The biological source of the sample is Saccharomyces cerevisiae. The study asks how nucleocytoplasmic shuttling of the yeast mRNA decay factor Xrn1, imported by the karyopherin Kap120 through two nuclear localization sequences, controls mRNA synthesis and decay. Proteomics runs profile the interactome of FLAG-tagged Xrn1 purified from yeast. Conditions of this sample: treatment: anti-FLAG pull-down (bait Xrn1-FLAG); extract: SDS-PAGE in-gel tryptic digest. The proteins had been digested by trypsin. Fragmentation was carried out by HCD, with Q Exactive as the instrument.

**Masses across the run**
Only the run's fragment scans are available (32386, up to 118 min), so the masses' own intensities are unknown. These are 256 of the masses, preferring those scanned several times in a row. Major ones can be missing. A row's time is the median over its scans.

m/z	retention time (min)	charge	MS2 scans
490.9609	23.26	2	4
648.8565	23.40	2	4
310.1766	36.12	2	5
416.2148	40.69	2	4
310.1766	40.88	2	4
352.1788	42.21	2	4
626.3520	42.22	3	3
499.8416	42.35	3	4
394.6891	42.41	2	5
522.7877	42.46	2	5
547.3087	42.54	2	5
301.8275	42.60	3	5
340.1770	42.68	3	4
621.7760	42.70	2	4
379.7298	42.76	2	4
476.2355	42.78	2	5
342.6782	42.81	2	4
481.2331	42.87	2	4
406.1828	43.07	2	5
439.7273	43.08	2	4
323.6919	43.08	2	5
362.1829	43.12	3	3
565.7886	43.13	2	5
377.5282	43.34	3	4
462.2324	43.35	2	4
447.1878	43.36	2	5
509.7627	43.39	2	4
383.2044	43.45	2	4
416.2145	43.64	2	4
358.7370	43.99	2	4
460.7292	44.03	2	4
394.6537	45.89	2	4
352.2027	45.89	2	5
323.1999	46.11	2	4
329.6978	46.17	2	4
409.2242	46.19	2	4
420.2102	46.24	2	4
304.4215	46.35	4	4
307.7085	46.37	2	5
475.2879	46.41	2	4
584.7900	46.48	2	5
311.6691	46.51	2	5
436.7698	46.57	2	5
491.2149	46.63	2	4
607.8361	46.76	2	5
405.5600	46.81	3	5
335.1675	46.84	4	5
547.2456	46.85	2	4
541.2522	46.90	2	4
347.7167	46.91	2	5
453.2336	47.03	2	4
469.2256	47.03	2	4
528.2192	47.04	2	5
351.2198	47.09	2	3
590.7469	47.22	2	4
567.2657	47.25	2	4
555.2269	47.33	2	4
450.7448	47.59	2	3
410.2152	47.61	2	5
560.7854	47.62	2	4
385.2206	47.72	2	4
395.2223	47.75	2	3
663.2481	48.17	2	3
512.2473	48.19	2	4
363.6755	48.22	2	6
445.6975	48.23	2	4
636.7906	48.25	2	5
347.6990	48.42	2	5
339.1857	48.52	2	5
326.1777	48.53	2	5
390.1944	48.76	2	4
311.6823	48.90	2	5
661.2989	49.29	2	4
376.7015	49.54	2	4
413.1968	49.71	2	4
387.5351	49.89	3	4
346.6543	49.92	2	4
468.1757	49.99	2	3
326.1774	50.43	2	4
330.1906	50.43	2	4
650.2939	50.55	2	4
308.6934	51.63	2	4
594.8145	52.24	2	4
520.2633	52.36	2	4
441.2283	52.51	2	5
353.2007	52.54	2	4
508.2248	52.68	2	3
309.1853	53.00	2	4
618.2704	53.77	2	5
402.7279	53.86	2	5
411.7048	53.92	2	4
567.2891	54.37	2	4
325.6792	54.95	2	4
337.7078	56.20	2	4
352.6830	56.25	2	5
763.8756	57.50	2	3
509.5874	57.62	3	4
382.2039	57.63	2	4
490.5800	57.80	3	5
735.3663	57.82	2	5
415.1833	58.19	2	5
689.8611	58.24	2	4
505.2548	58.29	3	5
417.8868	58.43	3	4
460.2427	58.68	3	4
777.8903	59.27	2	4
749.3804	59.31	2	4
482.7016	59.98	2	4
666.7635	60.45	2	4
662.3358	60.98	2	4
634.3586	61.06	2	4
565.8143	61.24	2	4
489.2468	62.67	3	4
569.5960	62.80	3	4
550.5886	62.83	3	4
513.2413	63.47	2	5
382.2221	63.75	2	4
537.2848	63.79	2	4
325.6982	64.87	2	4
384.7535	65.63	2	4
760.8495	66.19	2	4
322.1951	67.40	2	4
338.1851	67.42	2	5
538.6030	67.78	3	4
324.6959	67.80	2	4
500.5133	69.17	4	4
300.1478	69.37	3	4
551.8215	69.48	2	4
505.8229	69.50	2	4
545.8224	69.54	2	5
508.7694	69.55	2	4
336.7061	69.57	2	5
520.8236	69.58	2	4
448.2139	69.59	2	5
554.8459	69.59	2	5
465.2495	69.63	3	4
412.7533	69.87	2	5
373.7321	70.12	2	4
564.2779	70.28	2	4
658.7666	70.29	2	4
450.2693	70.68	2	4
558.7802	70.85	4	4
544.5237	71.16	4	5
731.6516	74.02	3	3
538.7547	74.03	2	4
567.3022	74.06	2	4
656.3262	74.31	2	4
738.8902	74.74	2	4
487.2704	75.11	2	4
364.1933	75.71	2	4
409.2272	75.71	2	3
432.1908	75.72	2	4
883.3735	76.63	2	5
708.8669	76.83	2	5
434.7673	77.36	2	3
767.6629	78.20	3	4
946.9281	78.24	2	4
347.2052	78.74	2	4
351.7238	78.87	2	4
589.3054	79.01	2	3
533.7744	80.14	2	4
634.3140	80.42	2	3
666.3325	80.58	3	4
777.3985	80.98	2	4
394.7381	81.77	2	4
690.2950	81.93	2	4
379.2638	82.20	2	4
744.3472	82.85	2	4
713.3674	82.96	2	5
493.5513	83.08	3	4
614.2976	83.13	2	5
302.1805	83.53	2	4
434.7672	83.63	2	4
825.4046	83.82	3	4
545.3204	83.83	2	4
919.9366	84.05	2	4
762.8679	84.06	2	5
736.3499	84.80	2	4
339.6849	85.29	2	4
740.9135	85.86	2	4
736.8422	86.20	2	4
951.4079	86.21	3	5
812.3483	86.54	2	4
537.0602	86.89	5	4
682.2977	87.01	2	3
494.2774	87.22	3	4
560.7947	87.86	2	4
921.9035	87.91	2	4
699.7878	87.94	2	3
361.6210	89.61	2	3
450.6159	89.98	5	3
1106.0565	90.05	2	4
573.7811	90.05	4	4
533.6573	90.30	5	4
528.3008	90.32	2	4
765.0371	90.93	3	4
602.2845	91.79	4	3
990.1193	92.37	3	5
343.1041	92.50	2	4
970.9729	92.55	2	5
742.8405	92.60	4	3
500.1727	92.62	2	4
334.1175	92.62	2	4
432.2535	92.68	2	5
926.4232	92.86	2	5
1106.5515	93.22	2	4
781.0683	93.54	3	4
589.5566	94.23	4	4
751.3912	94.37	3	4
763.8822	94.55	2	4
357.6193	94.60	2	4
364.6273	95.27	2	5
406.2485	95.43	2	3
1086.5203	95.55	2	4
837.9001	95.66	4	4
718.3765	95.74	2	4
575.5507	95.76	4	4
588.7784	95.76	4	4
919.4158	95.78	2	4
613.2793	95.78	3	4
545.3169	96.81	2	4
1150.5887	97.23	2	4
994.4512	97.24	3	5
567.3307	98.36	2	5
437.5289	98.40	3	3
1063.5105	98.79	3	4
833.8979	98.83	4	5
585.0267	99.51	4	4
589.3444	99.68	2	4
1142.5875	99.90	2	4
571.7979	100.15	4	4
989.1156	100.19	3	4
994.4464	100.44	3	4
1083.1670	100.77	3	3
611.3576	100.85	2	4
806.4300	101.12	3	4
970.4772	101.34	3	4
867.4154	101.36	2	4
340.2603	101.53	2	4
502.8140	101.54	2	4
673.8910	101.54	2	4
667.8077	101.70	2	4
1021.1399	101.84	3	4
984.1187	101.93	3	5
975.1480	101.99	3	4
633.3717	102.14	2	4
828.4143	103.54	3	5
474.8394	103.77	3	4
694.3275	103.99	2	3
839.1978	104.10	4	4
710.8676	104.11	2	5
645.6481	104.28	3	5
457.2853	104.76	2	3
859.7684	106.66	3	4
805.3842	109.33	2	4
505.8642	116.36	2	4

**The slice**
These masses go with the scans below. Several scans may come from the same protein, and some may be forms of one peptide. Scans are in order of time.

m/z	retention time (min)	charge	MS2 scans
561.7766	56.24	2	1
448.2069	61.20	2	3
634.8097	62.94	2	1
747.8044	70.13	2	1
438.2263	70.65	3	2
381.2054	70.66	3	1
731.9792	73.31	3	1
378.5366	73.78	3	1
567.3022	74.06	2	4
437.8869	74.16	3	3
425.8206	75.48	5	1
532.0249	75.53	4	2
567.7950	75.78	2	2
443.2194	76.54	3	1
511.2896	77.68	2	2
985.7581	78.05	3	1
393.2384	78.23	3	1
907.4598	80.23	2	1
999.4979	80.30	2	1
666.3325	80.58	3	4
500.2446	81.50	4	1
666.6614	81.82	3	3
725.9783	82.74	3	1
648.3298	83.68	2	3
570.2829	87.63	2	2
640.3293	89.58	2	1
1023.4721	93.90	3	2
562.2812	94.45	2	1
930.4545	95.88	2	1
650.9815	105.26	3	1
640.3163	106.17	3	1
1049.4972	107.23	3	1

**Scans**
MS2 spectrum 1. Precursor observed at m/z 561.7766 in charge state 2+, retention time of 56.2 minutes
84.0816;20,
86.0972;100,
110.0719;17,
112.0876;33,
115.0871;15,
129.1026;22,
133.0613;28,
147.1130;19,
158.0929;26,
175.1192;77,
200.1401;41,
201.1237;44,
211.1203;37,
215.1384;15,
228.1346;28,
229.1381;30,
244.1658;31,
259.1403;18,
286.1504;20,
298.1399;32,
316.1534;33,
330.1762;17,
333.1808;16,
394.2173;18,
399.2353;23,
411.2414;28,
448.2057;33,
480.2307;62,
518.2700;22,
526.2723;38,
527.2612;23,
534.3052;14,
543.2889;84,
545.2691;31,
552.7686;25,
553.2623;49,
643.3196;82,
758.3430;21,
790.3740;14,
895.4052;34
Likeliest peptide: ARHDYFTGR
Confidence: almost certain, 99%
Explained peaks: 110.0719 is H immonium, 112.0876 is R-NH3 immonium, 158.0929 is y1-NH3, 175.1192 is y1, 211.1203 is b2-NH3, 448.2057 is y7 2+, 480.2307 is b4, 552.7686 is p-H2O 2+, 553.2623 is p-NH3 2+, 643.3196 is y5, 758.3430 is y6, 895.4052 is y7

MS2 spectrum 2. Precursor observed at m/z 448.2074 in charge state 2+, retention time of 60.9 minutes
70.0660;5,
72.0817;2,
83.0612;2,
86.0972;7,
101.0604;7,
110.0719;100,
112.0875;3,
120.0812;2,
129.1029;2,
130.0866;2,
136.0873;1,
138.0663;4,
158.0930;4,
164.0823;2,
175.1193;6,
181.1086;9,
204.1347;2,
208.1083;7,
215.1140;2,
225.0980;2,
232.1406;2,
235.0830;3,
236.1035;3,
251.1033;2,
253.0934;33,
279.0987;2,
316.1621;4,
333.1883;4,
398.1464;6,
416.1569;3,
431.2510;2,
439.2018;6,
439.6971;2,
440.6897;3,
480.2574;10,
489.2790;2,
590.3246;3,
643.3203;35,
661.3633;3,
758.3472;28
Compared with scan 1, this peptide measures about 227.14 Da lighter. The peaks in common include scan 1's y1, y5 and y6. Moved by the same mass: scan 1's b4 to 253.0934 (b2 here).
Likeliest peptide: HDYFTGR
Confidence: almost certain, 99%
Explained peaks: 110.0719 is H immonium, 112.0875 is R-NH3 immonium, 120.0812 is F immonium, 158.0930 is y1-NH3, 175.1193 is y1, 215.1140 is y2-NH3, 225.0980 is a2, 232.1406 is y2, 235.0830 is b2-H2O, 251.1033 is internal DY-CO, 253.0934 is b2, 279.0987 is internal DY, 316.1621 is y3-NH3, 333.1883 is y3, 398.1464 is b3-H2O, 416.1569 is b3, 439.2018 is p-H2O 2+, 439.6971 is p-NH3 2+, 480.2574 is y4, 643.3203 is y5, 758.3472 is y6

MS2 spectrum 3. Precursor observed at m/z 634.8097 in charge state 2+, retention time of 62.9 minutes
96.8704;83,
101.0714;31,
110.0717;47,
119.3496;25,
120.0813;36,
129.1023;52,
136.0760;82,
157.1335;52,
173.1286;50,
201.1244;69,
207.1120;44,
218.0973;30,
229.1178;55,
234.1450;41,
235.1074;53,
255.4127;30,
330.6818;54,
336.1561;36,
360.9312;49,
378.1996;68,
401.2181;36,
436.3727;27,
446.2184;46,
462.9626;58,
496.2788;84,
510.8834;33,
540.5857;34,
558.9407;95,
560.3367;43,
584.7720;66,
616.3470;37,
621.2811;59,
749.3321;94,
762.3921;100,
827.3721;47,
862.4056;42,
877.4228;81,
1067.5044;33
Likeliest peptide: YATALQTC[Carbamidomethyl]AGGR
Confidence: highly likely, 90%
Explained peaks: 101.0714 is Q immonium, 136.0760 is Y immonium, 207.1120 is a2, 235.1074 is b2, 336.1561 is b3, 621.2811 is y6, 749.3321 is y7, 862.4056 is y8

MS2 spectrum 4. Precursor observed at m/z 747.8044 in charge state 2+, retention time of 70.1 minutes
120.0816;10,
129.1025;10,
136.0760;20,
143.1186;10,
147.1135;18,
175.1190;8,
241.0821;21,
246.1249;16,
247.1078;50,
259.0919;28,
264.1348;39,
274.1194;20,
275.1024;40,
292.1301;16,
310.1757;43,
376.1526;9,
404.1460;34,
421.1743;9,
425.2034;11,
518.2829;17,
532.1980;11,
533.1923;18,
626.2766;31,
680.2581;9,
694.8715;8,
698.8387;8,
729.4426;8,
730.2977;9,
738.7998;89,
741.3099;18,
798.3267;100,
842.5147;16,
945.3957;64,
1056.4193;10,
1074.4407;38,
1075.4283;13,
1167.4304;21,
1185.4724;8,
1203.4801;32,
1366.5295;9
Likeliest peptide: QYEEFGDSNDYK
Confidence: almost certain, 99%
Explained peaks: 120.0816 is F immonium, 129.1025 is y1-H2O, 136.0760 is Y immonium, 147.1135 is y1, 241.0821 is internal EE-H2O, 259.0919 is internal EE, 264.1348 is a2, 274.1194 is b2-H2O, 275.1024 is b2-NH3, 292.1301 is b2, 310.1757 is y2, 404.1460 is b3-NH3, 421.1743 is b3, 425.2034 is y3, 532.1980 is b4-H2O, 533.1923 is b4-NH3, 626.2766 is y5, 680.2581 is b5-NH3, 738.7998 is p-H2O 2+, 741.3099 is y6, 798.3267 is y7, 945.3957 is y8, 1056.4193 is y9-H2O, 1074.4407 is y9, 1167.4304 is b10-H2O, 1185.4724 is y10-H2O, 1203.4801 is y10, 1366.5295 is y11

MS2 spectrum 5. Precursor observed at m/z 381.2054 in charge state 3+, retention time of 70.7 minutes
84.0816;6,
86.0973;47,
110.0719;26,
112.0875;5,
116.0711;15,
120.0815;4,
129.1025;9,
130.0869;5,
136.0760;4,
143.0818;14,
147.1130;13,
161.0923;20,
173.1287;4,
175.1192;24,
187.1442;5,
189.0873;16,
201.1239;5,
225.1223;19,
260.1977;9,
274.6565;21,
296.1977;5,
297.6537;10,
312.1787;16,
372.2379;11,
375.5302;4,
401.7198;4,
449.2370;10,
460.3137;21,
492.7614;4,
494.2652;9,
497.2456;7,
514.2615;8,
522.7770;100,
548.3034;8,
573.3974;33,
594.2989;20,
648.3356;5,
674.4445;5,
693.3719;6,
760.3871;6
Likeliest peptide: PGARPDVHHR
Confidence: almost certain, 99%
Explained peaks: 110.0719 is H immonium, 112.0875 is R-NH3 immonium, 175.1192 is y1, 225.1223 is y3 2+, 274.6565 is y4 2+, 297.6537 is b6 2+, 312.1787 is y2, 375.5302 is p-NH3 3+, 449.2370 is y3, 494.2652 is y8 2+, 514.2615 is y9-NH3 2+, 522.7770 is y9 2+, 548.3034 is y4, 594.2989 is b6, 693.3719 is b7, 760.3871 is y6

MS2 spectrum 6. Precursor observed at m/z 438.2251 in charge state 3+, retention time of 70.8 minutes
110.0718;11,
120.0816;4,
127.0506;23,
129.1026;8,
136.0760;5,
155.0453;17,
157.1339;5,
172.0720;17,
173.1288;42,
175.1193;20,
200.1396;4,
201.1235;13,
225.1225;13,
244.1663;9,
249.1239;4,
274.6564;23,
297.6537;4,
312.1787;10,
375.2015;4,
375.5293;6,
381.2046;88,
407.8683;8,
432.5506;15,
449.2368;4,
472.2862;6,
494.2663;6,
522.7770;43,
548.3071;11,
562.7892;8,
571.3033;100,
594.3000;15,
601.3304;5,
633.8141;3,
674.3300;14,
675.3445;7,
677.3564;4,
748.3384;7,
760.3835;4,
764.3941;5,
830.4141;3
Against scan 5, the neutral mass is about 171.06 Da heavier. Recurring here: scan 5's y2, y3, y3 2+, y4, y4 2+, y6, y8 2+ and y9 2+.
Likeliest peptide: GNPGARPDVHHR
Confidence: almost certain, 99%
Explained peaks: 110.0718 is H immonium, 155.0453 is b2-NH3, 172.0720 is b2, 175.1193 is y1, 225.1225 is y3 2+, 274.6564 is y4 2+, 312.1787 is y2, 381.2046 is y10 3+, 432.5506 is p-NH3 3+, 449.2368 is y3, 494.2663 is y8 2+, 522.7770 is y9 2+, 548.3071 is y4, 562.7892 is y10-NH3 2+, 571.3033 is y10 2+, 594.3000 is internal PGARPD, 748.3384 is b8-NH3, 760.3835 is y6

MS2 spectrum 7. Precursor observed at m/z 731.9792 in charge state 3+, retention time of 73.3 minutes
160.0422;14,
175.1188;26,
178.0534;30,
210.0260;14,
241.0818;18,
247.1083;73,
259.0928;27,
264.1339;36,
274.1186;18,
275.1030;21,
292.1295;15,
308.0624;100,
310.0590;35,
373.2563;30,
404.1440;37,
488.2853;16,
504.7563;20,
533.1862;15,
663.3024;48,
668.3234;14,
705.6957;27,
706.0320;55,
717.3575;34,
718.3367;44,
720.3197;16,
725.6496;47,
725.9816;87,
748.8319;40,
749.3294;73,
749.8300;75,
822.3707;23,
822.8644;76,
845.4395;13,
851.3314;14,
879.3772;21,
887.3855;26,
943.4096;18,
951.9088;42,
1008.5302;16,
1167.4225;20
Likeliest peptide: QYEEFGDSN[Deamidated]DYKNDDVVR
Confidence: highly likely, 90%
Explained peaks: 175.1188 is y1, 241.0818 is internal EE-H2O, 259.0928 is internal EE, 264.1339 is a2, 274.1186 is b2-H2O, 275.1030 is b2-NH3, 292.1295 is b2, 373.2563 is y3, 404.1440 is b3-NH3, 488.2853 is y4, 504.7563 is y8 2+, 533.1862 is b4-NH3, 663.3024 is y11 2+, 717.3575 is y6, 725.9816 is p-H2O 3+, 749.3294 is y13 2+, 749.8300 is y13 2+ iso1, 822.8644 is y14 2+, 845.4395 is y7, 851.3314 is b7-H2O, 887.3855 is y15 2+, 951.9088 is y16 2+, 1008.5302 is y8

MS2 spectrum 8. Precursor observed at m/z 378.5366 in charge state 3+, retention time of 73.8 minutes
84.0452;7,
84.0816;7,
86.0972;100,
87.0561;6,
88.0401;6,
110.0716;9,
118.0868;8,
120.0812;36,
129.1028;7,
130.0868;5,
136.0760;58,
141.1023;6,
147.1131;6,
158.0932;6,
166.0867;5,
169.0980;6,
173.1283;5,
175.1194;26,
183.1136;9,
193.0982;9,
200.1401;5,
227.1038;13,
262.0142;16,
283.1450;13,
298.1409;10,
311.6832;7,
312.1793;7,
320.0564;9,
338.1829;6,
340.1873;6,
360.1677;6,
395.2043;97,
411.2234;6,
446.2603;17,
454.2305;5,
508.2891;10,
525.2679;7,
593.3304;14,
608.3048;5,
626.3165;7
Likeliest peptide: APEINTIGYR
Confidence: almost certain, 99%
Explained peaks: 84.0452 is E-H2O immonium, 86.0972 is L/I immonium, 87.0561 is N immonium, 136.0760 is Y immonium, 141.1023 is a2, 158.0932 is y1-NH3, 169.0980 is b2, 175.1194 is y1, 227.1038 is internal PE, 298.1409 is b3, 338.1829 is y2, 340.1873 is internal PEI, 395.2043 is y3, 411.2234 is b4, 454.2305 is internal PEIN, 508.2891 is y4, 525.2679 is b5, 608.3048 is b6-H2O, 626.3165 is b6

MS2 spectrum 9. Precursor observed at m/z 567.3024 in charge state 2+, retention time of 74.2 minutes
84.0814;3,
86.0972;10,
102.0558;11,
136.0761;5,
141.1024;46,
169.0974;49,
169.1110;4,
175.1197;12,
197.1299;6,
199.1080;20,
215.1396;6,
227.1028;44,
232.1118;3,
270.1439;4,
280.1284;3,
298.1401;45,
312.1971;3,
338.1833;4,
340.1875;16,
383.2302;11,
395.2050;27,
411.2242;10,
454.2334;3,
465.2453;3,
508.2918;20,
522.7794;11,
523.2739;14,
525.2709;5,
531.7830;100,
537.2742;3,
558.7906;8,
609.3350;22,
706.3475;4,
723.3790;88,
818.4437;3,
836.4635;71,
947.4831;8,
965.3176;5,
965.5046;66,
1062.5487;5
The same neutral mass as scan 8, in a different charge state and at about the same time. Shared peaks include that scan's b2, b3, b4, b5, y1, y2, y3 and y4.
Likeliest peptide: APEINTIGYR
Confidence: almost certain, 99%
Explained peaks: 86.0972 is L/I immonium, 102.0558 is E immonium, 136.0761 is Y immonium, 141.1024 is a2, 169.0974 is b2, 175.1197 is y1, 197.1299 is internal TI-H2O, 199.1080 is internal PE-CO, 215.1396 is internal TI, 227.1028 is internal PE, 270.1439 is a3, 280.1284 is b3-H2O, 298.1401 is b3, 338.1833 is y2, 340.1875 is internal PEI, 383.2302 is a4, 395.2050 is y3, 411.2242 is b4, 454.2334 is internal PEIN, 508.2918 is y4, 522.7794 is y9-H2O 2+, 523.2739 is y9-NH3 2+, 525.2709 is b5, 531.7830 is y9 2+, 558.7906 is p-NH3 2+, 609.3350 is y5, 706.3475 is y6-NH3, 723.3790 is y6, 818.4437 is y7-H2O, 836.4635 is y7, 965.5046 is y8, 1062.5487 is y9

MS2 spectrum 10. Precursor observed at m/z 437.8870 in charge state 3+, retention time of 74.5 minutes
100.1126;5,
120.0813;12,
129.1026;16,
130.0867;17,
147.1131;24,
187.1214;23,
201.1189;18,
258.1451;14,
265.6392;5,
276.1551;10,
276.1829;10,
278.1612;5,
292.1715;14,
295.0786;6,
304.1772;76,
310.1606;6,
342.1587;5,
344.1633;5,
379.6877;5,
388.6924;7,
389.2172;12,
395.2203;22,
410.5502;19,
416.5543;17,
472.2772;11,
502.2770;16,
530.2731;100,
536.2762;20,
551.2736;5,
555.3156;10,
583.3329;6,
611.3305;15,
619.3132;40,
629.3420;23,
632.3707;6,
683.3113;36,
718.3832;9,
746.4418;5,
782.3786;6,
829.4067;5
Likeliest peptide: RFPEVM[Oxidation]M[Oxidation]LEK
Confidence: almost certain, 99%
Explained peaks: 120.0813 is F immonium, 129.1026 is y1-H2O, 130.0867 is y1-NH3, 147.1131 is y1, 201.1189 is b3 2+, 258.1451 is y2-H2O, 265.6392 is b4 2+, 276.1551 is y2, 276.1829 is a2, 295.0786 is internal M[Oxidation]M[Oxidation], 304.1772 is b2, 310.1606 is y5-CH4SO 2+, 342.1587 is y5 2+, 379.6877 is b6-H2O 2+, 388.6924 is b6 2+, 416.5543 is p-CH4SO 3+, 472.2772 is y4-CH4SO, 502.2770 is a4, 530.2731 is b4, 536.2762 is y4, 611.3305 is b5-H2O, 619.3132 is y5-CH4SO, 629.3420 is b5, 683.3113 is y5, 718.3832 is y6-CH4SO, 782.3786 is y6

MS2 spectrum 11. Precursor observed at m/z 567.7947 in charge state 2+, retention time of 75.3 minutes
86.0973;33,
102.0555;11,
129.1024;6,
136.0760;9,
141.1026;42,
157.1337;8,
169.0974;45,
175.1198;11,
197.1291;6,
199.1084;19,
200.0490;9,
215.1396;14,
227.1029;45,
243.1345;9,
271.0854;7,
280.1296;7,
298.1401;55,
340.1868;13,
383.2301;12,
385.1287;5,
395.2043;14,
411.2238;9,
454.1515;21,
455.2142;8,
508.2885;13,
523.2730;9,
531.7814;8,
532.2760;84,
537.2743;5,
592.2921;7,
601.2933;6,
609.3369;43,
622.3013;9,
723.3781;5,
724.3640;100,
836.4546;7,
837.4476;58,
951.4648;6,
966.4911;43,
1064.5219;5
Relative to scan 9, the neutral mass is about 0.98 Da heavier. The peaks in common include scan 9's b2, b3, b4, y1, y3, y4 and y5. Shifted by that mass, divided by the ion's charge: scan 9's y6 to 724.3640, y7 to 837.4476, y8 to 966.4911, y9 2+ to 532.2760.
Likeliest peptide: APEIN[Deamidated]TIGYR
Confidence: almost certain, 99%
Explained peaks: 86.0973 is L/I immonium, 102.0555 is E immonium, 136.0760 is Y immonium, 141.1026 is a2, 169.0974 is b2, 175.1198 is y1, 197.1291 is internal TI-H2O, 199.1084 is internal PE-CO, 215.1396 is internal TI, 227.1029 is internal PE, 243.1345 is internal EI, 280.1296 is b3-H2O, 298.1401 is b3, 340.1868 is internal PEI, 383.2301 is a4, 395.2043 is y3, 411.2238 is b4, 455.2142 is internal PEIN[Deamidated], 508.2885 is y4, 523.2730 is y9-H2O 2+, 532.2760 is y9 2+, 609.3369 is y5, 724.3640 is y6, 837.4476 is y7, 966.4911 is y8

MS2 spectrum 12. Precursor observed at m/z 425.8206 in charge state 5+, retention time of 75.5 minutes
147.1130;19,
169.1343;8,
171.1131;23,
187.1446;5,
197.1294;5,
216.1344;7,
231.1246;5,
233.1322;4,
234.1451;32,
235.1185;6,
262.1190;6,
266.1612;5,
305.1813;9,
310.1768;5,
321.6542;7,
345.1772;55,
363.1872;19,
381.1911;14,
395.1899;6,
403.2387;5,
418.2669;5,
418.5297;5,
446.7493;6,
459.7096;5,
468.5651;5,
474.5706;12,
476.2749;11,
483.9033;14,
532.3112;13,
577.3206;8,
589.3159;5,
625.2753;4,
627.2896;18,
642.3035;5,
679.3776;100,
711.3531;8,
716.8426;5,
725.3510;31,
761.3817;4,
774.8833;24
Likeliest peptide: KHFNDFETPHPVVTIESK
Confidence: almost certain, 99%
Explained peaks: 147.1130 is y1, 169.1343 is internal PV-CO, 197.1294 is internal PV, 216.1344 is y2-H2O, 234.1451 is y2, 235.1185 is internal PH, 262.1190 is internal FN, 266.1612 is b2, 321.6542 is b5 2+, 345.1772 is y3-H2O, 363.1872 is y3, 395.1899 is b6 2+, 418.5297 is b10 3+, 459.7096 is b7 2+, 476.2749 is y4, 483.9033 is b12 3+, 577.3206 is y5, 625.2753 is b5-NH3, 627.2896 is b10 2+, 642.3035 is b5, 716.8426 is b12-NH3 2+, 725.3510 is b12 2+, 774.8833 is b13 2+
Probable second peptide in the scan: AVFNLASK (2+), giving 171.1131 is b2, 305.1813 is y3, 418.2669 is y4, 532.3112 is y5, 679.3776 is y6

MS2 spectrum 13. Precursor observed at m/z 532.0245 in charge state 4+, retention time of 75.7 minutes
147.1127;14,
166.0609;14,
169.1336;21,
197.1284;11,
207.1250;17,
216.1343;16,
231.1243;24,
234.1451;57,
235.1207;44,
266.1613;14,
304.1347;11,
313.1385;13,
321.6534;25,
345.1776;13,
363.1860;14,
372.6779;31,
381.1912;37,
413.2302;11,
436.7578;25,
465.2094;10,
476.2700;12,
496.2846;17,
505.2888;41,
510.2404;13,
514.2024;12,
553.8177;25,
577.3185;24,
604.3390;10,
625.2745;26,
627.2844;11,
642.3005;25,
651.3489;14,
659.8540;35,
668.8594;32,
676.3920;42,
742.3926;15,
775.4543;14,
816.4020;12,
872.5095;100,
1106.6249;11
Same neutral mass as scan 12, at another charge and at about the same time. Recurring here: scan 12's b5, b5 2+, b10 2+, y1, y2, y3, y4 and y5.
Likeliest peptide: KHFNDFETPHPVVTIESK
Confidence: almost certain, 99%
Explained peaks: 147.1127 is y1, 169.1336 is internal PV-CO, 197.1284 is internal PV, 207.1250 is internal PH-CO, 216.1343 is y2-H2O, 234.1451 is y2, 235.1207 is internal PH, 266.1613 is b2, 313.1385 is b5-NH3 2+, 321.6534 is b5 2+, 345.1776 is y3-H2O, 363.1860 is y3, 413.2302 is b3, 436.7578 is y8 2+, 465.2094 is internal ETPH, 476.2700 is y4, 496.2846 is y9-H2O 2+, 505.2888 is y9 2+, 514.2024 is internal HFND, 553.8177 is y10 2+, 577.3185 is y5, 604.3390 is y11 2+, 625.2745 is b5-NH3, 627.2844 is b10 2+, 642.3005 is b5, 659.8540 is y12-H2O 2+, 668.8594 is y12 2+, 676.3920 is y6, 742.3926 is y13 2+, 775.4543 is y7, 816.4020 is b14-H2O 2+, 872.5095 is y8, 1106.6249 is y10

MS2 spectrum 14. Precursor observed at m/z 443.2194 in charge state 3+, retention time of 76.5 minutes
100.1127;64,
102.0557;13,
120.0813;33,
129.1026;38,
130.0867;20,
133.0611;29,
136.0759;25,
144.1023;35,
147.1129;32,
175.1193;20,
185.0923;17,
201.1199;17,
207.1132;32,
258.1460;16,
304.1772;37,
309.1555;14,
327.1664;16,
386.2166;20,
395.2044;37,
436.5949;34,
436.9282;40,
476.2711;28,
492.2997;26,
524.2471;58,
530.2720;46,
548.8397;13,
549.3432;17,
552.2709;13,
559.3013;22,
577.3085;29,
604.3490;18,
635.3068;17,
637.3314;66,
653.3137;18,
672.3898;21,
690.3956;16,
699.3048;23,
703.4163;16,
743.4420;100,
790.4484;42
Relative to scan 10, this peptide measures about 16.00 Da heavier. The peaks in common include scan 10's b2, b3 2+, b4 and y1. Shifted by that mass: that scan's y4 to 552.2709, y5 to 699.3048.
Likeliest peptide: RFPEVM[Oxidation]M[Dioxidation]LEK
Confidence: highly likely, 90%
Explained peaks: 102.0557 is E immonium, 120.0813 is F immonium, 129.1026 is y1-H2O, 130.0867 is y1-NH3, 147.1129 is y1, 201.1199 is b3 2+, 258.1460 is y2-H2O, 304.1772 is b2, 530.2720 is b4, 552.2709 is y4, 635.3068 is y5-CH4SO, 699.3048 is y5

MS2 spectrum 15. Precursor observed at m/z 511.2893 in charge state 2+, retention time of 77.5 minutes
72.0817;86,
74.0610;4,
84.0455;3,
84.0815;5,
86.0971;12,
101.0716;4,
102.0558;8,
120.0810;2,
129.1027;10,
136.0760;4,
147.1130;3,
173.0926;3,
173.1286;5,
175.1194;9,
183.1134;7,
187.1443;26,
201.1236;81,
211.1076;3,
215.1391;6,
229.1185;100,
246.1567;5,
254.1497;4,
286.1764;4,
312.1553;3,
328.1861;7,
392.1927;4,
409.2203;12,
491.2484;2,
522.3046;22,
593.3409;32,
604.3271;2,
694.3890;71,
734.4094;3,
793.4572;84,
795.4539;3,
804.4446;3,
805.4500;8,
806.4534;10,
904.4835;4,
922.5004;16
Likeliest peptide: VEVTALYAR
Confidence: almost certain, 99%
Explained peaks: 72.0817 is V immonium, 74.0610 is T immonium, 84.0455 is E-H2O immonium, 86.0971 is L/I immonium, 102.0558 is E immonium, 136.0760 is Y immonium, 173.0926 is internal TA, 175.1194 is y1, 201.1236 is a2, 211.1076 is b2-H2O, 229.1185 is b2, 246.1567 is y2, 286.1764 is internal TAL, 328.1861 is b3, 392.1927 is y3-NH3, 409.2203 is y3, 522.3046 is y4, 593.3409 is y5, 694.3890 is y6, 793.4572 is y7, 904.4835 is y8-H2O, 922.5004 is y8

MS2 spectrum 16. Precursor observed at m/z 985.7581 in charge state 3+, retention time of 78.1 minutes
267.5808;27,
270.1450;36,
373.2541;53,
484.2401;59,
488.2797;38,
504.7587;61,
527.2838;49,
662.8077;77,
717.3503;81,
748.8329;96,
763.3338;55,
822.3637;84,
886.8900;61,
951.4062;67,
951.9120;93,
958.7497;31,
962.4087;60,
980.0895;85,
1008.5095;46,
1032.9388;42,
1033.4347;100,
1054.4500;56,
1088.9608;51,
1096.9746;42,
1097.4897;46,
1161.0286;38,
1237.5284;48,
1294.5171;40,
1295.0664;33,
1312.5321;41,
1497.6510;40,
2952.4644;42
Relative to scan 7, the neutral mass is about 761.34 Da heavier. The peaks in common include scan 7's y3, y4, y6, y8 and y8 2+.
Likeliest peptide: APTVDC[Trioxidation]KQYEEFGDSNDYKNDDVVR
Confidence: highly likely, 90%
Explained peaks: 270.1450 is b3, 373.2541 is y3, 484.2401 is b5, 488.2797 is y4, 504.7587 is y8 2+, 662.8077 is y11 2+, 717.3503 is y6, 748.8329 is y13 2+, 763.3338 is b7, 822.3637 is y14 2+, 886.8900 is y15 2+, 951.4062 is y16 2+, 951.9120 is y16 2+ iso1, 980.0895 is p-NH3 3+, 1008.5095 is y8, 1032.9388 is y17 2+, 1033.4347 is y17 2+ iso1, 1054.4500 is b9, 1096.9746 is y18 2+, 1161.0286 is y19 2+, 1294.5171 is b11-H2O, 1312.5321 is b11

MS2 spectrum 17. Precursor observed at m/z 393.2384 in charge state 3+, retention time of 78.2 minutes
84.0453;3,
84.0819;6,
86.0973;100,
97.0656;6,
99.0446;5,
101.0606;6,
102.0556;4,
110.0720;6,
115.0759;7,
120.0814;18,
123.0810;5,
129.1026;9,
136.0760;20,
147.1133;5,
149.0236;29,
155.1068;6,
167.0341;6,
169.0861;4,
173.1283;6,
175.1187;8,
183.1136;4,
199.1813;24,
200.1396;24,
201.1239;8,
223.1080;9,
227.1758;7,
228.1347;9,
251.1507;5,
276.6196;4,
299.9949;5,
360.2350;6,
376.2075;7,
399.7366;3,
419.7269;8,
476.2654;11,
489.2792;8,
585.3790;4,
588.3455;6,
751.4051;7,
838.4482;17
Likeliest peptide: ILLSYVEK[Carbamidomethyl]R
Confidence: more likely than not, 75%
Explained peaks: 84.0453 is E-H2O immonium, 86.0973 is L/I immonium, 102.0556 is E immonium, 136.0760 is Y immonium, 173.1283 is internal LS-CO, 175.1187 is y1, 183.1136 is internal LS-H2O, 199.1813 is a2, 201.1239 is internal LS, 227.1758 is b2, 360.2350 is y2, 376.2075 is y5 2+, 419.7269 is y6 2+, 476.2654 is y7 2+, 489.2792 is y3, 588.3455 is y4, 751.4051 is y5, 838.4482 is y6

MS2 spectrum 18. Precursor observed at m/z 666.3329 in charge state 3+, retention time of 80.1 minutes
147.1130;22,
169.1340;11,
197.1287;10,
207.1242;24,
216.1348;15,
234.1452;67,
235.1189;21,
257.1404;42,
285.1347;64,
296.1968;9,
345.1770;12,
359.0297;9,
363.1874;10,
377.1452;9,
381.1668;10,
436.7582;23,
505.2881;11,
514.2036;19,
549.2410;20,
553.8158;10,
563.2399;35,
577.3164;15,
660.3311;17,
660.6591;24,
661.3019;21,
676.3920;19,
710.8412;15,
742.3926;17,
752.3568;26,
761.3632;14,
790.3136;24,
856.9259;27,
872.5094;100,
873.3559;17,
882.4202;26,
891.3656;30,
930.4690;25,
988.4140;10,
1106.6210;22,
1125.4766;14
Relative to scan 12, the neutral mass is about 128.09 Da lighter. The peaks in common include scan 12's y1, y2, y3 and y5. Shifted by that mass, divided by the ion's charge: that scan's b5 to 514.2036 (b4 here), b10 2+ to 563.2399 (b9 2+ here), b12 2+ to 661.3019 (b11 2+ here), b13 2+ to 710.8412 (b12 2+ here).
Likeliest peptide: HFNDFETPHPVVTIESK
Confidence: almost certain, 99%
Explained peaks: 147.1130 is y1, 169.1340 is internal PV-CO, 197.1287 is internal PV, 207.1242 is internal PH-CO, 216.1348 is y2-H2O, 234.1452 is y2, 235.1189 is internal PH, 257.1404 is a2, 285.1347 is b2, 296.1968 is internal PVV, 345.1770 is y3-H2O, 363.1874 is y3, 377.1452 is internal FND, 381.1668 is b3-H2O, 436.7582 is y8 2+, 505.2881 is y9 2+, 514.2036 is b4, 553.8158 is y10 2+, 563.2399 is b9 2+, 577.3164 is y5, 660.3311 is p-H2O 3+, 660.6591 is p-NH3 3+, 661.3019 is b11 2+, 676.3920 is y6, 710.8412 is b12 2+, 742.3926 is y13 2+, 752.3568 is b13-H2O 2+, 761.3632 is b13 2+, 790.3136 is b6, 856.9259 is y15 2+, 872.5094 is y8, 873.3559 is b7-H2O, 882.4202 is b15 2+, 891.3656 is b7, 930.4690 is y16 2+, 988.4140 is b8, 1106.6210 is y10, 1125.4766 is b9

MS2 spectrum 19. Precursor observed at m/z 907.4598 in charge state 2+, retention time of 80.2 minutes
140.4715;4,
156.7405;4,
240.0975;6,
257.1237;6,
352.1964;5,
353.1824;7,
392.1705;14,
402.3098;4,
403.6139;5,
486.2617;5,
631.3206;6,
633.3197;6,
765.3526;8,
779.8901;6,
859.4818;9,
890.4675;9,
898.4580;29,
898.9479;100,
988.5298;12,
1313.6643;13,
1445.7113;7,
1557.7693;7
Likeliest peptide: QQLMSTHEQILIC[Carbamidomethyl]GR
Confidence: highly likely, 90%
Explained peaks: 240.0975 is b2-NH3, 257.1237 is b2, 352.1964 is b3-H2O, 353.1824 is b3-NH3, 392.1705 is y3, 859.4818 is y7, 898.4580 is p-H2O 2+, 898.9479 is p-NH3 2+, 988.5298 is y8, 1313.6643 is y11, 1557.7693 is y13

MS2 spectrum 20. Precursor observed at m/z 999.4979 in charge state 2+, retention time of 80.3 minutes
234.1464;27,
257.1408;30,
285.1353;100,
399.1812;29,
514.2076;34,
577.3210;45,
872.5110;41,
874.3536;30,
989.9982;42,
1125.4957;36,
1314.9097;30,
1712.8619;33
Likeliest peptide: HFNDFETPHPVVTIESK picked at isotope +1
Confidence: highly likely, 90%
Explained peaks: 234.1464 is y2, 257.1408 is a2, 285.1353 is b2, 399.1812 is b3, 514.2076 is b4, 577.3210 is y5, 872.5110 is y8, 874.3536 is b7-NH3, 989.9982 is p-H2O 2+, 1125.4957 is b9, 1712.8619 is y15

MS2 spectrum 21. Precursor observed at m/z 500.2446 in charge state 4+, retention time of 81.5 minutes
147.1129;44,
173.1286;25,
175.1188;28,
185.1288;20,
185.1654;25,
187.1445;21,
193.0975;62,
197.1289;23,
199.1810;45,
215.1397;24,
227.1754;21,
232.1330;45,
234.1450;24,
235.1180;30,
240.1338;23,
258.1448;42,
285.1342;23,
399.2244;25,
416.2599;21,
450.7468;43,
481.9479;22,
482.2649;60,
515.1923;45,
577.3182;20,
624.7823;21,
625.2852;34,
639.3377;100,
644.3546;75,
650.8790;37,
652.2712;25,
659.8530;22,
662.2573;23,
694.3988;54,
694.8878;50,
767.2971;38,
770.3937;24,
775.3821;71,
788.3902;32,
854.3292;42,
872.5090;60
Against scan 18, this peptide measures about 0.97 Da heavier. The peaks in common include that scan's b2, y1, y2, y5 and y8.
Likeliest peptide: HFN[Deamidated]DFETPHPVVTIESK
Confidence: highly likely, 85%
Explained peaks: 147.1129 is y1, 234.1450 is y2, 285.1342 is b2, 515.1923 is b4, 577.3182 is y5, 659.8530 is y12-H2O 2+, 662.2573 is b5, 872.5090 is y8

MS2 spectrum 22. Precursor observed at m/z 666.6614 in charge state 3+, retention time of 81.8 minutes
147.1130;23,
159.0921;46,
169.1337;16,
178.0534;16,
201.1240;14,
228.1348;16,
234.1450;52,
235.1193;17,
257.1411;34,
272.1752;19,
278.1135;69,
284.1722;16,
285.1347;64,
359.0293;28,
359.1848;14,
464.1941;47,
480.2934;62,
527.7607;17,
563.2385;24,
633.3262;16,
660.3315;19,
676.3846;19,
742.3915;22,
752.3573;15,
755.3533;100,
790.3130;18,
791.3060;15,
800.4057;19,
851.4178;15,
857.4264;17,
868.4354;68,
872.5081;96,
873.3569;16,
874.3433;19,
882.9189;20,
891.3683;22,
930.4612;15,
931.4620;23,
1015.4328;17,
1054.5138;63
Likeliest peptide: HFNDFETPHPVVTIESK picked at isotope +1
Confidence: highly likely, 85%
Explained peaks: 147.1130 is y1, 234.1450 is y2, 257.1411 is a2, 285.1347 is b2, 563.2385 is b9 2+, 660.3315 is p-H2O 3+, 676.3846 is y6, 742.3915 is y13 2+, 752.3573 is b13-H2O 2+, 790.3130 is b6, 872.5081 is y8, 873.3569 is b7-H2O, 874.3433 is b7-NH3, 891.3683 is b7, 930.4612 is y16 2+

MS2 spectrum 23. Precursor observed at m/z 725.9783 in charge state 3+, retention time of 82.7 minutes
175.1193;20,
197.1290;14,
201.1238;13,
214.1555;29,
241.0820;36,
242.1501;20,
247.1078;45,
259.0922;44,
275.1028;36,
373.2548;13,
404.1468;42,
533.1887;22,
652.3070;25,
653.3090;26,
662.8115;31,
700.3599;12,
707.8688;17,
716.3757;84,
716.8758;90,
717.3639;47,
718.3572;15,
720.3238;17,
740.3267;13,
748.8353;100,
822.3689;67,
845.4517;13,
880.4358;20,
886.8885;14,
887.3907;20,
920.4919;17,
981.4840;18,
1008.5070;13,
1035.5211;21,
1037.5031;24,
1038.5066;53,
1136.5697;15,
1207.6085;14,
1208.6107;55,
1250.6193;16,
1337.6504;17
Against scan 7, this peptide measures about 18.00 Da lighter. Recurring here: scan 7's y1, y3 and y7.
Likeliest peptide: [Gln->pyro-Glu]-QYEEFGDSNDYKNDDVVR
Confidence: almost certain, 99%
Explained peaks: 175.1193 is y1, 241.0820 is internal EE-H2O, 247.1078 is a2, 259.0922 is internal EE, 275.1028 is b2, 373.2548 is y3, 404.1468 is b3, 533.1887 is b4, 662.8115 is y11 2+, 720.3238 is y12 2+, 740.3267 is y13-NH3 2+, 748.8353 is y13 2+, 822.3689 is y14 2+, 845.4517 is y7, 886.8885 is y15 2+, 887.3907 is y15 2+ iso1, 1008.5070 is y8

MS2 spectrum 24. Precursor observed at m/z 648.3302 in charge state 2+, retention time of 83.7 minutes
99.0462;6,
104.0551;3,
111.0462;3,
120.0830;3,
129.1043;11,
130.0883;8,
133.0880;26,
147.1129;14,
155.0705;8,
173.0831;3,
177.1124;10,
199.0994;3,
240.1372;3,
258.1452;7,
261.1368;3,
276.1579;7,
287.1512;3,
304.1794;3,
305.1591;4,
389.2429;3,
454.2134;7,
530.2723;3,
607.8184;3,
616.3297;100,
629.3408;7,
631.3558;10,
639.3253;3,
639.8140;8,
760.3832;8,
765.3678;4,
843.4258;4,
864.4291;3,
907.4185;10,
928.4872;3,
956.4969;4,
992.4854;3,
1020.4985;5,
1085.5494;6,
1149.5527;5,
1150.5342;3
Against scan 10, this peptide measures about 15.99 Da lighter. Recurring here: that scan's b2, b4, b5, y1 and y2.
Likeliest peptide: RFPEVMM[Oxidation]LEK
Confidence: highly likely, 95%
Explained peaks: 104.0551 is M immonium, 120.0830 is F immonium, 129.1043 is y1-H2O, 130.0883 is y1-NH3, 147.1129 is y1, 258.1452 is y2-H2O, 276.1579 is y2, 287.1512 is b2-NH3, 304.1794 is b2, 389.2429 is y3, 454.2134 is b7 2+, 530.2723 is b4, 616.3297 is p-CH4SO 2+, 629.3408 is b5, 639.3253 is p-H2O 2+, 639.8140 is p-NH3 2+, 760.3832 is b6, 843.4258 is b7-CH4SO, 907.4185 is b7, 928.4872 is y8-CH4SO, 992.4854 is y8, 1020.4985 is b8, 1085.5494 is b9-CH4SO, 1149.5527 is b9

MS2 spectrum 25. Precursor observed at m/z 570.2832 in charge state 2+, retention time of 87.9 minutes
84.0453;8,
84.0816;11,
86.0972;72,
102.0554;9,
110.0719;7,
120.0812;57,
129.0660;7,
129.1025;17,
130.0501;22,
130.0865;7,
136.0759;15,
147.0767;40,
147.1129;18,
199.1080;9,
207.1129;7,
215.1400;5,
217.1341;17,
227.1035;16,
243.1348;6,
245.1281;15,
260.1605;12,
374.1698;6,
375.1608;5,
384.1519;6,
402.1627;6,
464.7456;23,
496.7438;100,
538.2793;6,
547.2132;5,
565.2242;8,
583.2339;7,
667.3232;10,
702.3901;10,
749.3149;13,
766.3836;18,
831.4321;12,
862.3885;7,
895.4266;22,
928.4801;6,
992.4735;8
Relative to scan 24, this peptide measures about 156.09 Da lighter. Shared peaks include that scan's y1 and y8. Moved by the same mass: that scan's b4 to 374.1698 (b3 here).
Likeliest peptide: FPEVMM[Oxidation]LEK
Confidence: about even, 55%
Runners-up: FPEVM[Oxidation]MLEK, less likely, 35%
Positional isomers that this scan does not fully resolve.
Explained peaks under the best match: 84.0453 is E-H2O immonium, 84.0816 is K-NH3 immonium, 86.0972 is L/I immonium, 102.0554 is E immonium, 120.0812 is F immonium, 129.1025 is y1-H2O, 130.0865 is y1-NH3, 147.1129 is y1, 199.1080 is internal PE-CO, 215.1400 is internal LE-CO, 217.1341 is a2, 227.1035 is internal PE, 243.1348 is internal LE, 245.1281 is b2, 374.1698 is b3, 464.7456 is y8-CH4SO 2+, 496.7438 is y8 2+, 538.2793 is p-CH4SO 2+, 702.3901 is y6-CH4SO, 766.3836 is y6, 831.4321 is y7-CH4SO, 895.4266 is y7, 928.4801 is y8-CH4SO, 992.4735 is y8

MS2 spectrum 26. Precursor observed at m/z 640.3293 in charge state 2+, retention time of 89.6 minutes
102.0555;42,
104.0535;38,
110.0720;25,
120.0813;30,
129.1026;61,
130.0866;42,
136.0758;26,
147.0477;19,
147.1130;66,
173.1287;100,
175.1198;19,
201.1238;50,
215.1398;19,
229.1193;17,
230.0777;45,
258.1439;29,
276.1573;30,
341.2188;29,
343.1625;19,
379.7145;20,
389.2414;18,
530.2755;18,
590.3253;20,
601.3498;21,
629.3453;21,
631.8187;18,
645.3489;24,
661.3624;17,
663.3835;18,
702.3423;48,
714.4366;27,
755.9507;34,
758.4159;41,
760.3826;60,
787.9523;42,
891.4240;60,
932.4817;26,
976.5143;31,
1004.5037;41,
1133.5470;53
Against scan 24, this peptide measures about 16.00 Da lighter. Recurring here: that scan's b4, b5, b6, y1, y2 and y3. Moved by the same mass: that scan's b7 to 891.4240, b8 to 1004.5037, b9 to 1133.5470.
Likeliest peptide: RFPEVMMLEK
Confidence: almost certain, 99%
Explained peaks: 102.0555 is E immonium, 104.0535 is M immonium, 120.0813 is F immonium, 129.1026 is y1-H2O, 130.0866 is y1-NH3, 147.1130 is y1, 258.1439 is y2-H2O, 276.1573 is y2, 389.2414 is y3, 530.2755 is b4, 601.3498 is a5, 629.3453 is b5, 631.8187 is p-NH3 2+, 760.3826 is b6, 891.4240 is b7, 976.5143 is a8, 1004.5037 is b8, 1133.5470 is b9

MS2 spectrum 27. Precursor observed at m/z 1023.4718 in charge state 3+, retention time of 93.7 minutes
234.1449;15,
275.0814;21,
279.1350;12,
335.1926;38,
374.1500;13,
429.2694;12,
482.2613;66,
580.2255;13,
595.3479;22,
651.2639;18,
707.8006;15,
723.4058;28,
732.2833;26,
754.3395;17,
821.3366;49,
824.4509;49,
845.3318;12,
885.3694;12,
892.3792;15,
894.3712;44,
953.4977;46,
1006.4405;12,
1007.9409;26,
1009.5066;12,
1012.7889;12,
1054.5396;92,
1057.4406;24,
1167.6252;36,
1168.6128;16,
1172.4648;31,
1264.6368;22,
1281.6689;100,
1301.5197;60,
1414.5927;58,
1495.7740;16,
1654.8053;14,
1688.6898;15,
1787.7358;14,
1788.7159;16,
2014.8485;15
Likeliest peptide: VVSHSDESTDDELC[Carbamidomethyl]NVNLTETGAIFTSK
Confidence: almost certain, 99%
Explained peaks: 234.1449 is y2, 275.0814 is internal C[Carbamidomethyl]N, 335.1926 is y3, 374.1500 is internal C[Carbamidomethyl]NV, 482.2613 is y4, 595.3479 is y5, 651.2639 is b12 2+, 707.8006 is b13 2+, 723.4058 is y7, 754.3395 is b7, 824.4509 is y8, 885.3694 is b16-H2O 2+, 894.3712 is b16 2+, 953.4977 is y9, 1007.9409 is b18 2+, 1054.5396 is y10, 1057.4406 is b10, 1167.6252 is y11, 1172.4648 is b11, 1264.6368 is y12-NH3, 1281.6689 is y12, 1301.5197 is b12, 1414.5927 is b13, 1654.8053 is y15, 1688.6898 is b15, 1787.7358 is b16, 2014.8485 is b18

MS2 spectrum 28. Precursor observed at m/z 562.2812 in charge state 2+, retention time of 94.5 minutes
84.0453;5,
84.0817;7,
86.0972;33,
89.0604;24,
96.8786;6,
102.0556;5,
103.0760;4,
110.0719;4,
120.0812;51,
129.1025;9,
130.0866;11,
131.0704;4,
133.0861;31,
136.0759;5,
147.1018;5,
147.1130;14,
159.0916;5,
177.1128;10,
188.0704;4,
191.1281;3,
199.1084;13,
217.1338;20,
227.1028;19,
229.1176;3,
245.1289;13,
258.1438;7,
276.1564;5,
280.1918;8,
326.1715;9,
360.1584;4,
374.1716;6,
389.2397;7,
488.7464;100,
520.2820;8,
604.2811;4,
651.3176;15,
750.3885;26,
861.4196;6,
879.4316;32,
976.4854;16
Against scan 26, the neutral mass is about 156.10 Da lighter. Recurring here: that scan's y1, y2 and y3. Moved by the same mass: scan 26's b4 to 374.1716 (b3 here), b6 to 604.2811 (b5 here).
Likeliest peptide: FPEVMMLEK
Confidence: almost certain, 99%
Explained peaks: 84.0453 is E-H2O immonium, 84.0817 is K-NH3 immonium, 86.0972 is L/I immonium, 102.0556 is E immonium, 120.0812 is F immonium, 129.1025 is y1-H2O, 130.0866 is y1-NH3, 147.1130 is y1, 199.1084 is internal PE-CO, 217.1338 is a2, 227.1028 is internal PE, 229.1176 is internal EV, 245.1289 is b2, 258.1438 is y2-H2O, 276.1564 is y2, 326.1715 is internal PEV, 360.1584 is internal EVM, 374.1716 is b3, 389.2397 is y3, 488.7464 is y8 2+, 520.2820 is y4, 604.2811 is b5, 651.3176 is y5, 750.3885 is y6, 861.4196 is y7-H2O, 879.4316 is y7, 976.4854 is y8

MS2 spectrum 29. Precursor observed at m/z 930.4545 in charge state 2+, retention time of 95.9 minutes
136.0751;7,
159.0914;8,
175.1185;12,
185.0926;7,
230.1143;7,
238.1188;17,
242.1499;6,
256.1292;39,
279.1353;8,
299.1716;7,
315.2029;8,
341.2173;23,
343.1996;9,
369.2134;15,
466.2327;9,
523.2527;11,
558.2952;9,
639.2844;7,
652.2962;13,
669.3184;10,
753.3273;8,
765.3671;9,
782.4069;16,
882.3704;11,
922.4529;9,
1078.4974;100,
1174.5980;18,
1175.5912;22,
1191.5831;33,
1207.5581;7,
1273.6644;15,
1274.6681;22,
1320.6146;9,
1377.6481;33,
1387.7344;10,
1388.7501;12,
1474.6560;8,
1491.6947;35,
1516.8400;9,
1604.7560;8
Likeliest peptide: PSAINGELPVENWYDR
Confidence: almost certain, 99%
Explained peaks: 136.0751 is Y immonium, 159.0914 is W immonium, 175.1185 is y1, 185.0926 is b2, 238.1188 is b3-H2O, 256.1292 is b3, 299.1716 is internal AIN, 341.2173 is a4, 369.2134 is b4, 466.2327 is b5-NH3, 523.2527 is b6-NH3, 639.2844 is y4, 652.2962 is b7-NH3, 669.3184 is b7, 753.3273 is y5, 765.3671 is b8-NH3, 782.4069 is b8, 882.3704 is y6, 1078.4974 is y8, 1191.5831 is y9, 1320.6146 is y10, 1377.6481 is y11, 1474.6560 is y12-NH3, 1491.6947 is y12, 1604.7560 is y13

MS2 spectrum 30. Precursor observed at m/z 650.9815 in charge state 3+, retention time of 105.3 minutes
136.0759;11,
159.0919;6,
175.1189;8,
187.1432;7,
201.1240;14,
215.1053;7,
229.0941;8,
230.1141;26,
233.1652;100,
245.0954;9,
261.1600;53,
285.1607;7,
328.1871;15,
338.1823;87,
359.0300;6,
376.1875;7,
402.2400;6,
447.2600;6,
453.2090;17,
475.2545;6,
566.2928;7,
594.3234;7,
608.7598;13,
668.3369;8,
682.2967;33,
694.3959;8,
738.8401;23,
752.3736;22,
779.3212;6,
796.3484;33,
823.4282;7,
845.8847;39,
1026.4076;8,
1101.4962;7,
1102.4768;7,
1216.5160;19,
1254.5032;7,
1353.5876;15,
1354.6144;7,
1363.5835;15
Likeliest peptide: FLVDIFDM[Dioxidation]DEKIDYR
Confidence: highly likely, 90%
Explained peaks: 136.0759 is Y immonium, 175.1189 is y1, 233.1652 is a2, 261.1600 is b2, 328.1871 is internal LVD, 338.1823 is y2, 376.1875 is internal DIF, 447.2600 is a4, 453.2090 is y3, 475.2545 is b4, 566.2928 is y4, 608.7598 is y9 2+, 682.2967 is y10 2+, 738.8401 is y11 2+, 796.3484 is y12 2+, 823.4282 is y6, 845.8847 is y13 2+, 1101.4962 is y8, 1216.5160 is y9, 1363.5835 is y10

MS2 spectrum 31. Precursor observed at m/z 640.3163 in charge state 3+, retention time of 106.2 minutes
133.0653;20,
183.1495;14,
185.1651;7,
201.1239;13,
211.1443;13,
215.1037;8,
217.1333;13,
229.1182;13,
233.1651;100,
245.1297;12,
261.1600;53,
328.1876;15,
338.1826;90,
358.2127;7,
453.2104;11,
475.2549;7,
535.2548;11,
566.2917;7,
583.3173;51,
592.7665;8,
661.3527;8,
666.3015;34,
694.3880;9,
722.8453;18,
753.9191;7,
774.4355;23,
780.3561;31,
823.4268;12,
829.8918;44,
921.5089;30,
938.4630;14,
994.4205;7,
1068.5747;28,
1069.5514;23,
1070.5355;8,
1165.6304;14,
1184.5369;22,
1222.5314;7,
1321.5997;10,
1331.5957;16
Compared with scan 30, the neutral mass is about 32.00 Da lighter. The peaks in common include that scan's b2, b4, y2, y3, y4 and y6. Shifted by that mass, divided by the ion's charge: scan 30's y9 to 1184.5369, y9 2+ to 592.7665, y10 to 1331.5957, y10 2+ to 666.3015, y11 2+ to 722.8453.
Likeliest peptide: FLVDIFDMDEKIDYR
Confidence: almost certain, 99%
Explained peaks: 201.1239 is internal DI-CO, 215.1037 is internal VD, 229.1182 is internal DI, 233.1651 is a2, 261.1600 is b2, 328.1876 is internal LVD, 338.1826 is y2, 453.2104 is y3, 475.2549 is b4, 535.2548 is y8 2+, 566.2917 is y4, 592.7665 is y9 2+, 666.3015 is y10 2+, 694.3880 is y5, 722.8453 is y11 2+, 780.3561 is y12 2+, 823.4268 is y6, 829.8918 is y13 2+, 938.4630 is y7, 1184.5369 is y9, 1331.5957 is y10
Probable second peptide in the scan: LPFFLQLSGEK (2+), giving 211.1443 is b2, 358.2127 is b3, 661.3527 is y6, 774.4355 is y7, 921.5089 is y8, 1068.5747 is y9, 1165.6304 is y10

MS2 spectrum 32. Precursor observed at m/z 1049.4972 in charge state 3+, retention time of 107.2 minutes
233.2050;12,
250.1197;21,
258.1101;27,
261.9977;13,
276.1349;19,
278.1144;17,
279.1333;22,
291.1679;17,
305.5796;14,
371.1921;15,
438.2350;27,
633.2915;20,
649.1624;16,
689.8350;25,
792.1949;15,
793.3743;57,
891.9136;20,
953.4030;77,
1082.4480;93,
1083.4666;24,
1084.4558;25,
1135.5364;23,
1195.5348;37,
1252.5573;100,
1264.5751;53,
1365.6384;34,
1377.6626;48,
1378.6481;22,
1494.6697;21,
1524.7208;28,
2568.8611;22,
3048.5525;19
Likeliest peptide: NYSDVAKEDLELFQELGIEC[Carbamidomethyl]PEEFSGK
Confidence: almost certain, 99%
Explained peaks: 250.1197 is a2, 258.1101 is internal QE, 276.1349 is internal FQ, 278.1144 is b2, 291.1679 is y3, 371.1921 is internal QEL, 438.2350 is y4, 793.3743 is y7, 953.4030 is y8, 1082.4480 is y9, 1135.5364 is b10, 1195.5348 is y10, 1252.5573 is y11, 1264.5751 is b11, 1365.6384 is y12, 1377.6626 is b12, 1494.6697 is y13, 1524.7208 is b13

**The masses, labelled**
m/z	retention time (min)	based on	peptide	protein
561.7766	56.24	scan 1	ARHDYFTGR	FET4
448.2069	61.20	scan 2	HDYFTGR	FET4
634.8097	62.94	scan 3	YATALQTC[Carbamidomethyl]AGGR	SMC2
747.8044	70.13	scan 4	QYEEFGDSNDYK	FET4
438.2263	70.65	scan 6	GNPGARPDVHHR	FET4
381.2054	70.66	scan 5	PGARPDVHHR	FET4
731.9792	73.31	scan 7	QYEEFGDSN[Deamidated]DYKNDDVVR	FET4
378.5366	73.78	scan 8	APEINTIGYR	FET4
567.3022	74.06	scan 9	APEINTIGYR	FET4
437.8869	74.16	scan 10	RFPEVM[Oxidation]M[Oxidation]LEK	FET4
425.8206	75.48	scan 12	KHFNDFETPHPVVTIESK	FET4
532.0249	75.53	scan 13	KHFNDFETPHPVVTIESK	FET4
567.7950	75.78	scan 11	APEIN[Deamidated]TIGYR	FET4
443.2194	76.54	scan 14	RFPEVM[Oxidation]M[Dioxidation]LEK	FET4
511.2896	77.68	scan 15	VEVTALYAR	FET4
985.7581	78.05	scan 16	APTVDC[Trioxidation]KQYEEFGDSNDYKNDDVVR	FET4
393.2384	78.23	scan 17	ILLSYVEK[Carbamidomethyl]R (uncertain)	FET4, if the peptide is right
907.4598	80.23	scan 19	QQLMSTHEQILIC[Carbamidomethyl]GR	FET4
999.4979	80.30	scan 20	HFNDFETPHPVVTIESK picked at isotope +1	FET4
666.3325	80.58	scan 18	HFNDFETPHPVVTIESK	FET4
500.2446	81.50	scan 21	HFN[Deamidated]DFETPHPVVTIESK	FET4
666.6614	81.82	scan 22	HFNDFETPHPVVTIESK picked at isotope +1	FET4
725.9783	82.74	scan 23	[Gln->pyro-Glu]-QYEEFGDSNDYKNDDVVR	FET4
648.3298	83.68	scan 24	RFPEVMM[Oxidation]LEK	FET4
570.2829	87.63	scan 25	FPEVMM[Oxidation]LEK (site uncertain)	FET4
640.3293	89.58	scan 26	RFPEVMMLEK	FET4
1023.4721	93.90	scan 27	VVSHSDESTDDELC[Carbamidomethyl]NVNLTETGAIFTSK	FET4
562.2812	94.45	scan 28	FPEVMMLEK	FET4
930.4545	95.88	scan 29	PSAINGELPVENWYDR	FET4
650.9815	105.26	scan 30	FLVDIFDM[Dioxidation]DEKIDYR	FET4
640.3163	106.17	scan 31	FLVDIFDMDEKIDYR	FET4
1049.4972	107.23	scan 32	NYSDVAKEDLELFQELGIEC[Carbamidomethyl]PEEFSGK	FET4

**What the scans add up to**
- Scans 1, 2, 4, 5, 6, 7, 8, 9, 10, 11, 12, 13, 14, 15, 16, 18, 19, 20, 21, 22, 23, 24, 25, 26, 27, 28, 29, 30, 31 and 32: 18 peptides of Low-affinity Fe(2+) transport protein (FET4, P40988). These scans cover residues 9-73, 145-159, 199-214, 297-320, 323-340, 418-454, 524-532 and 543-552 of its 552 residues. Scan 17 may belong here too.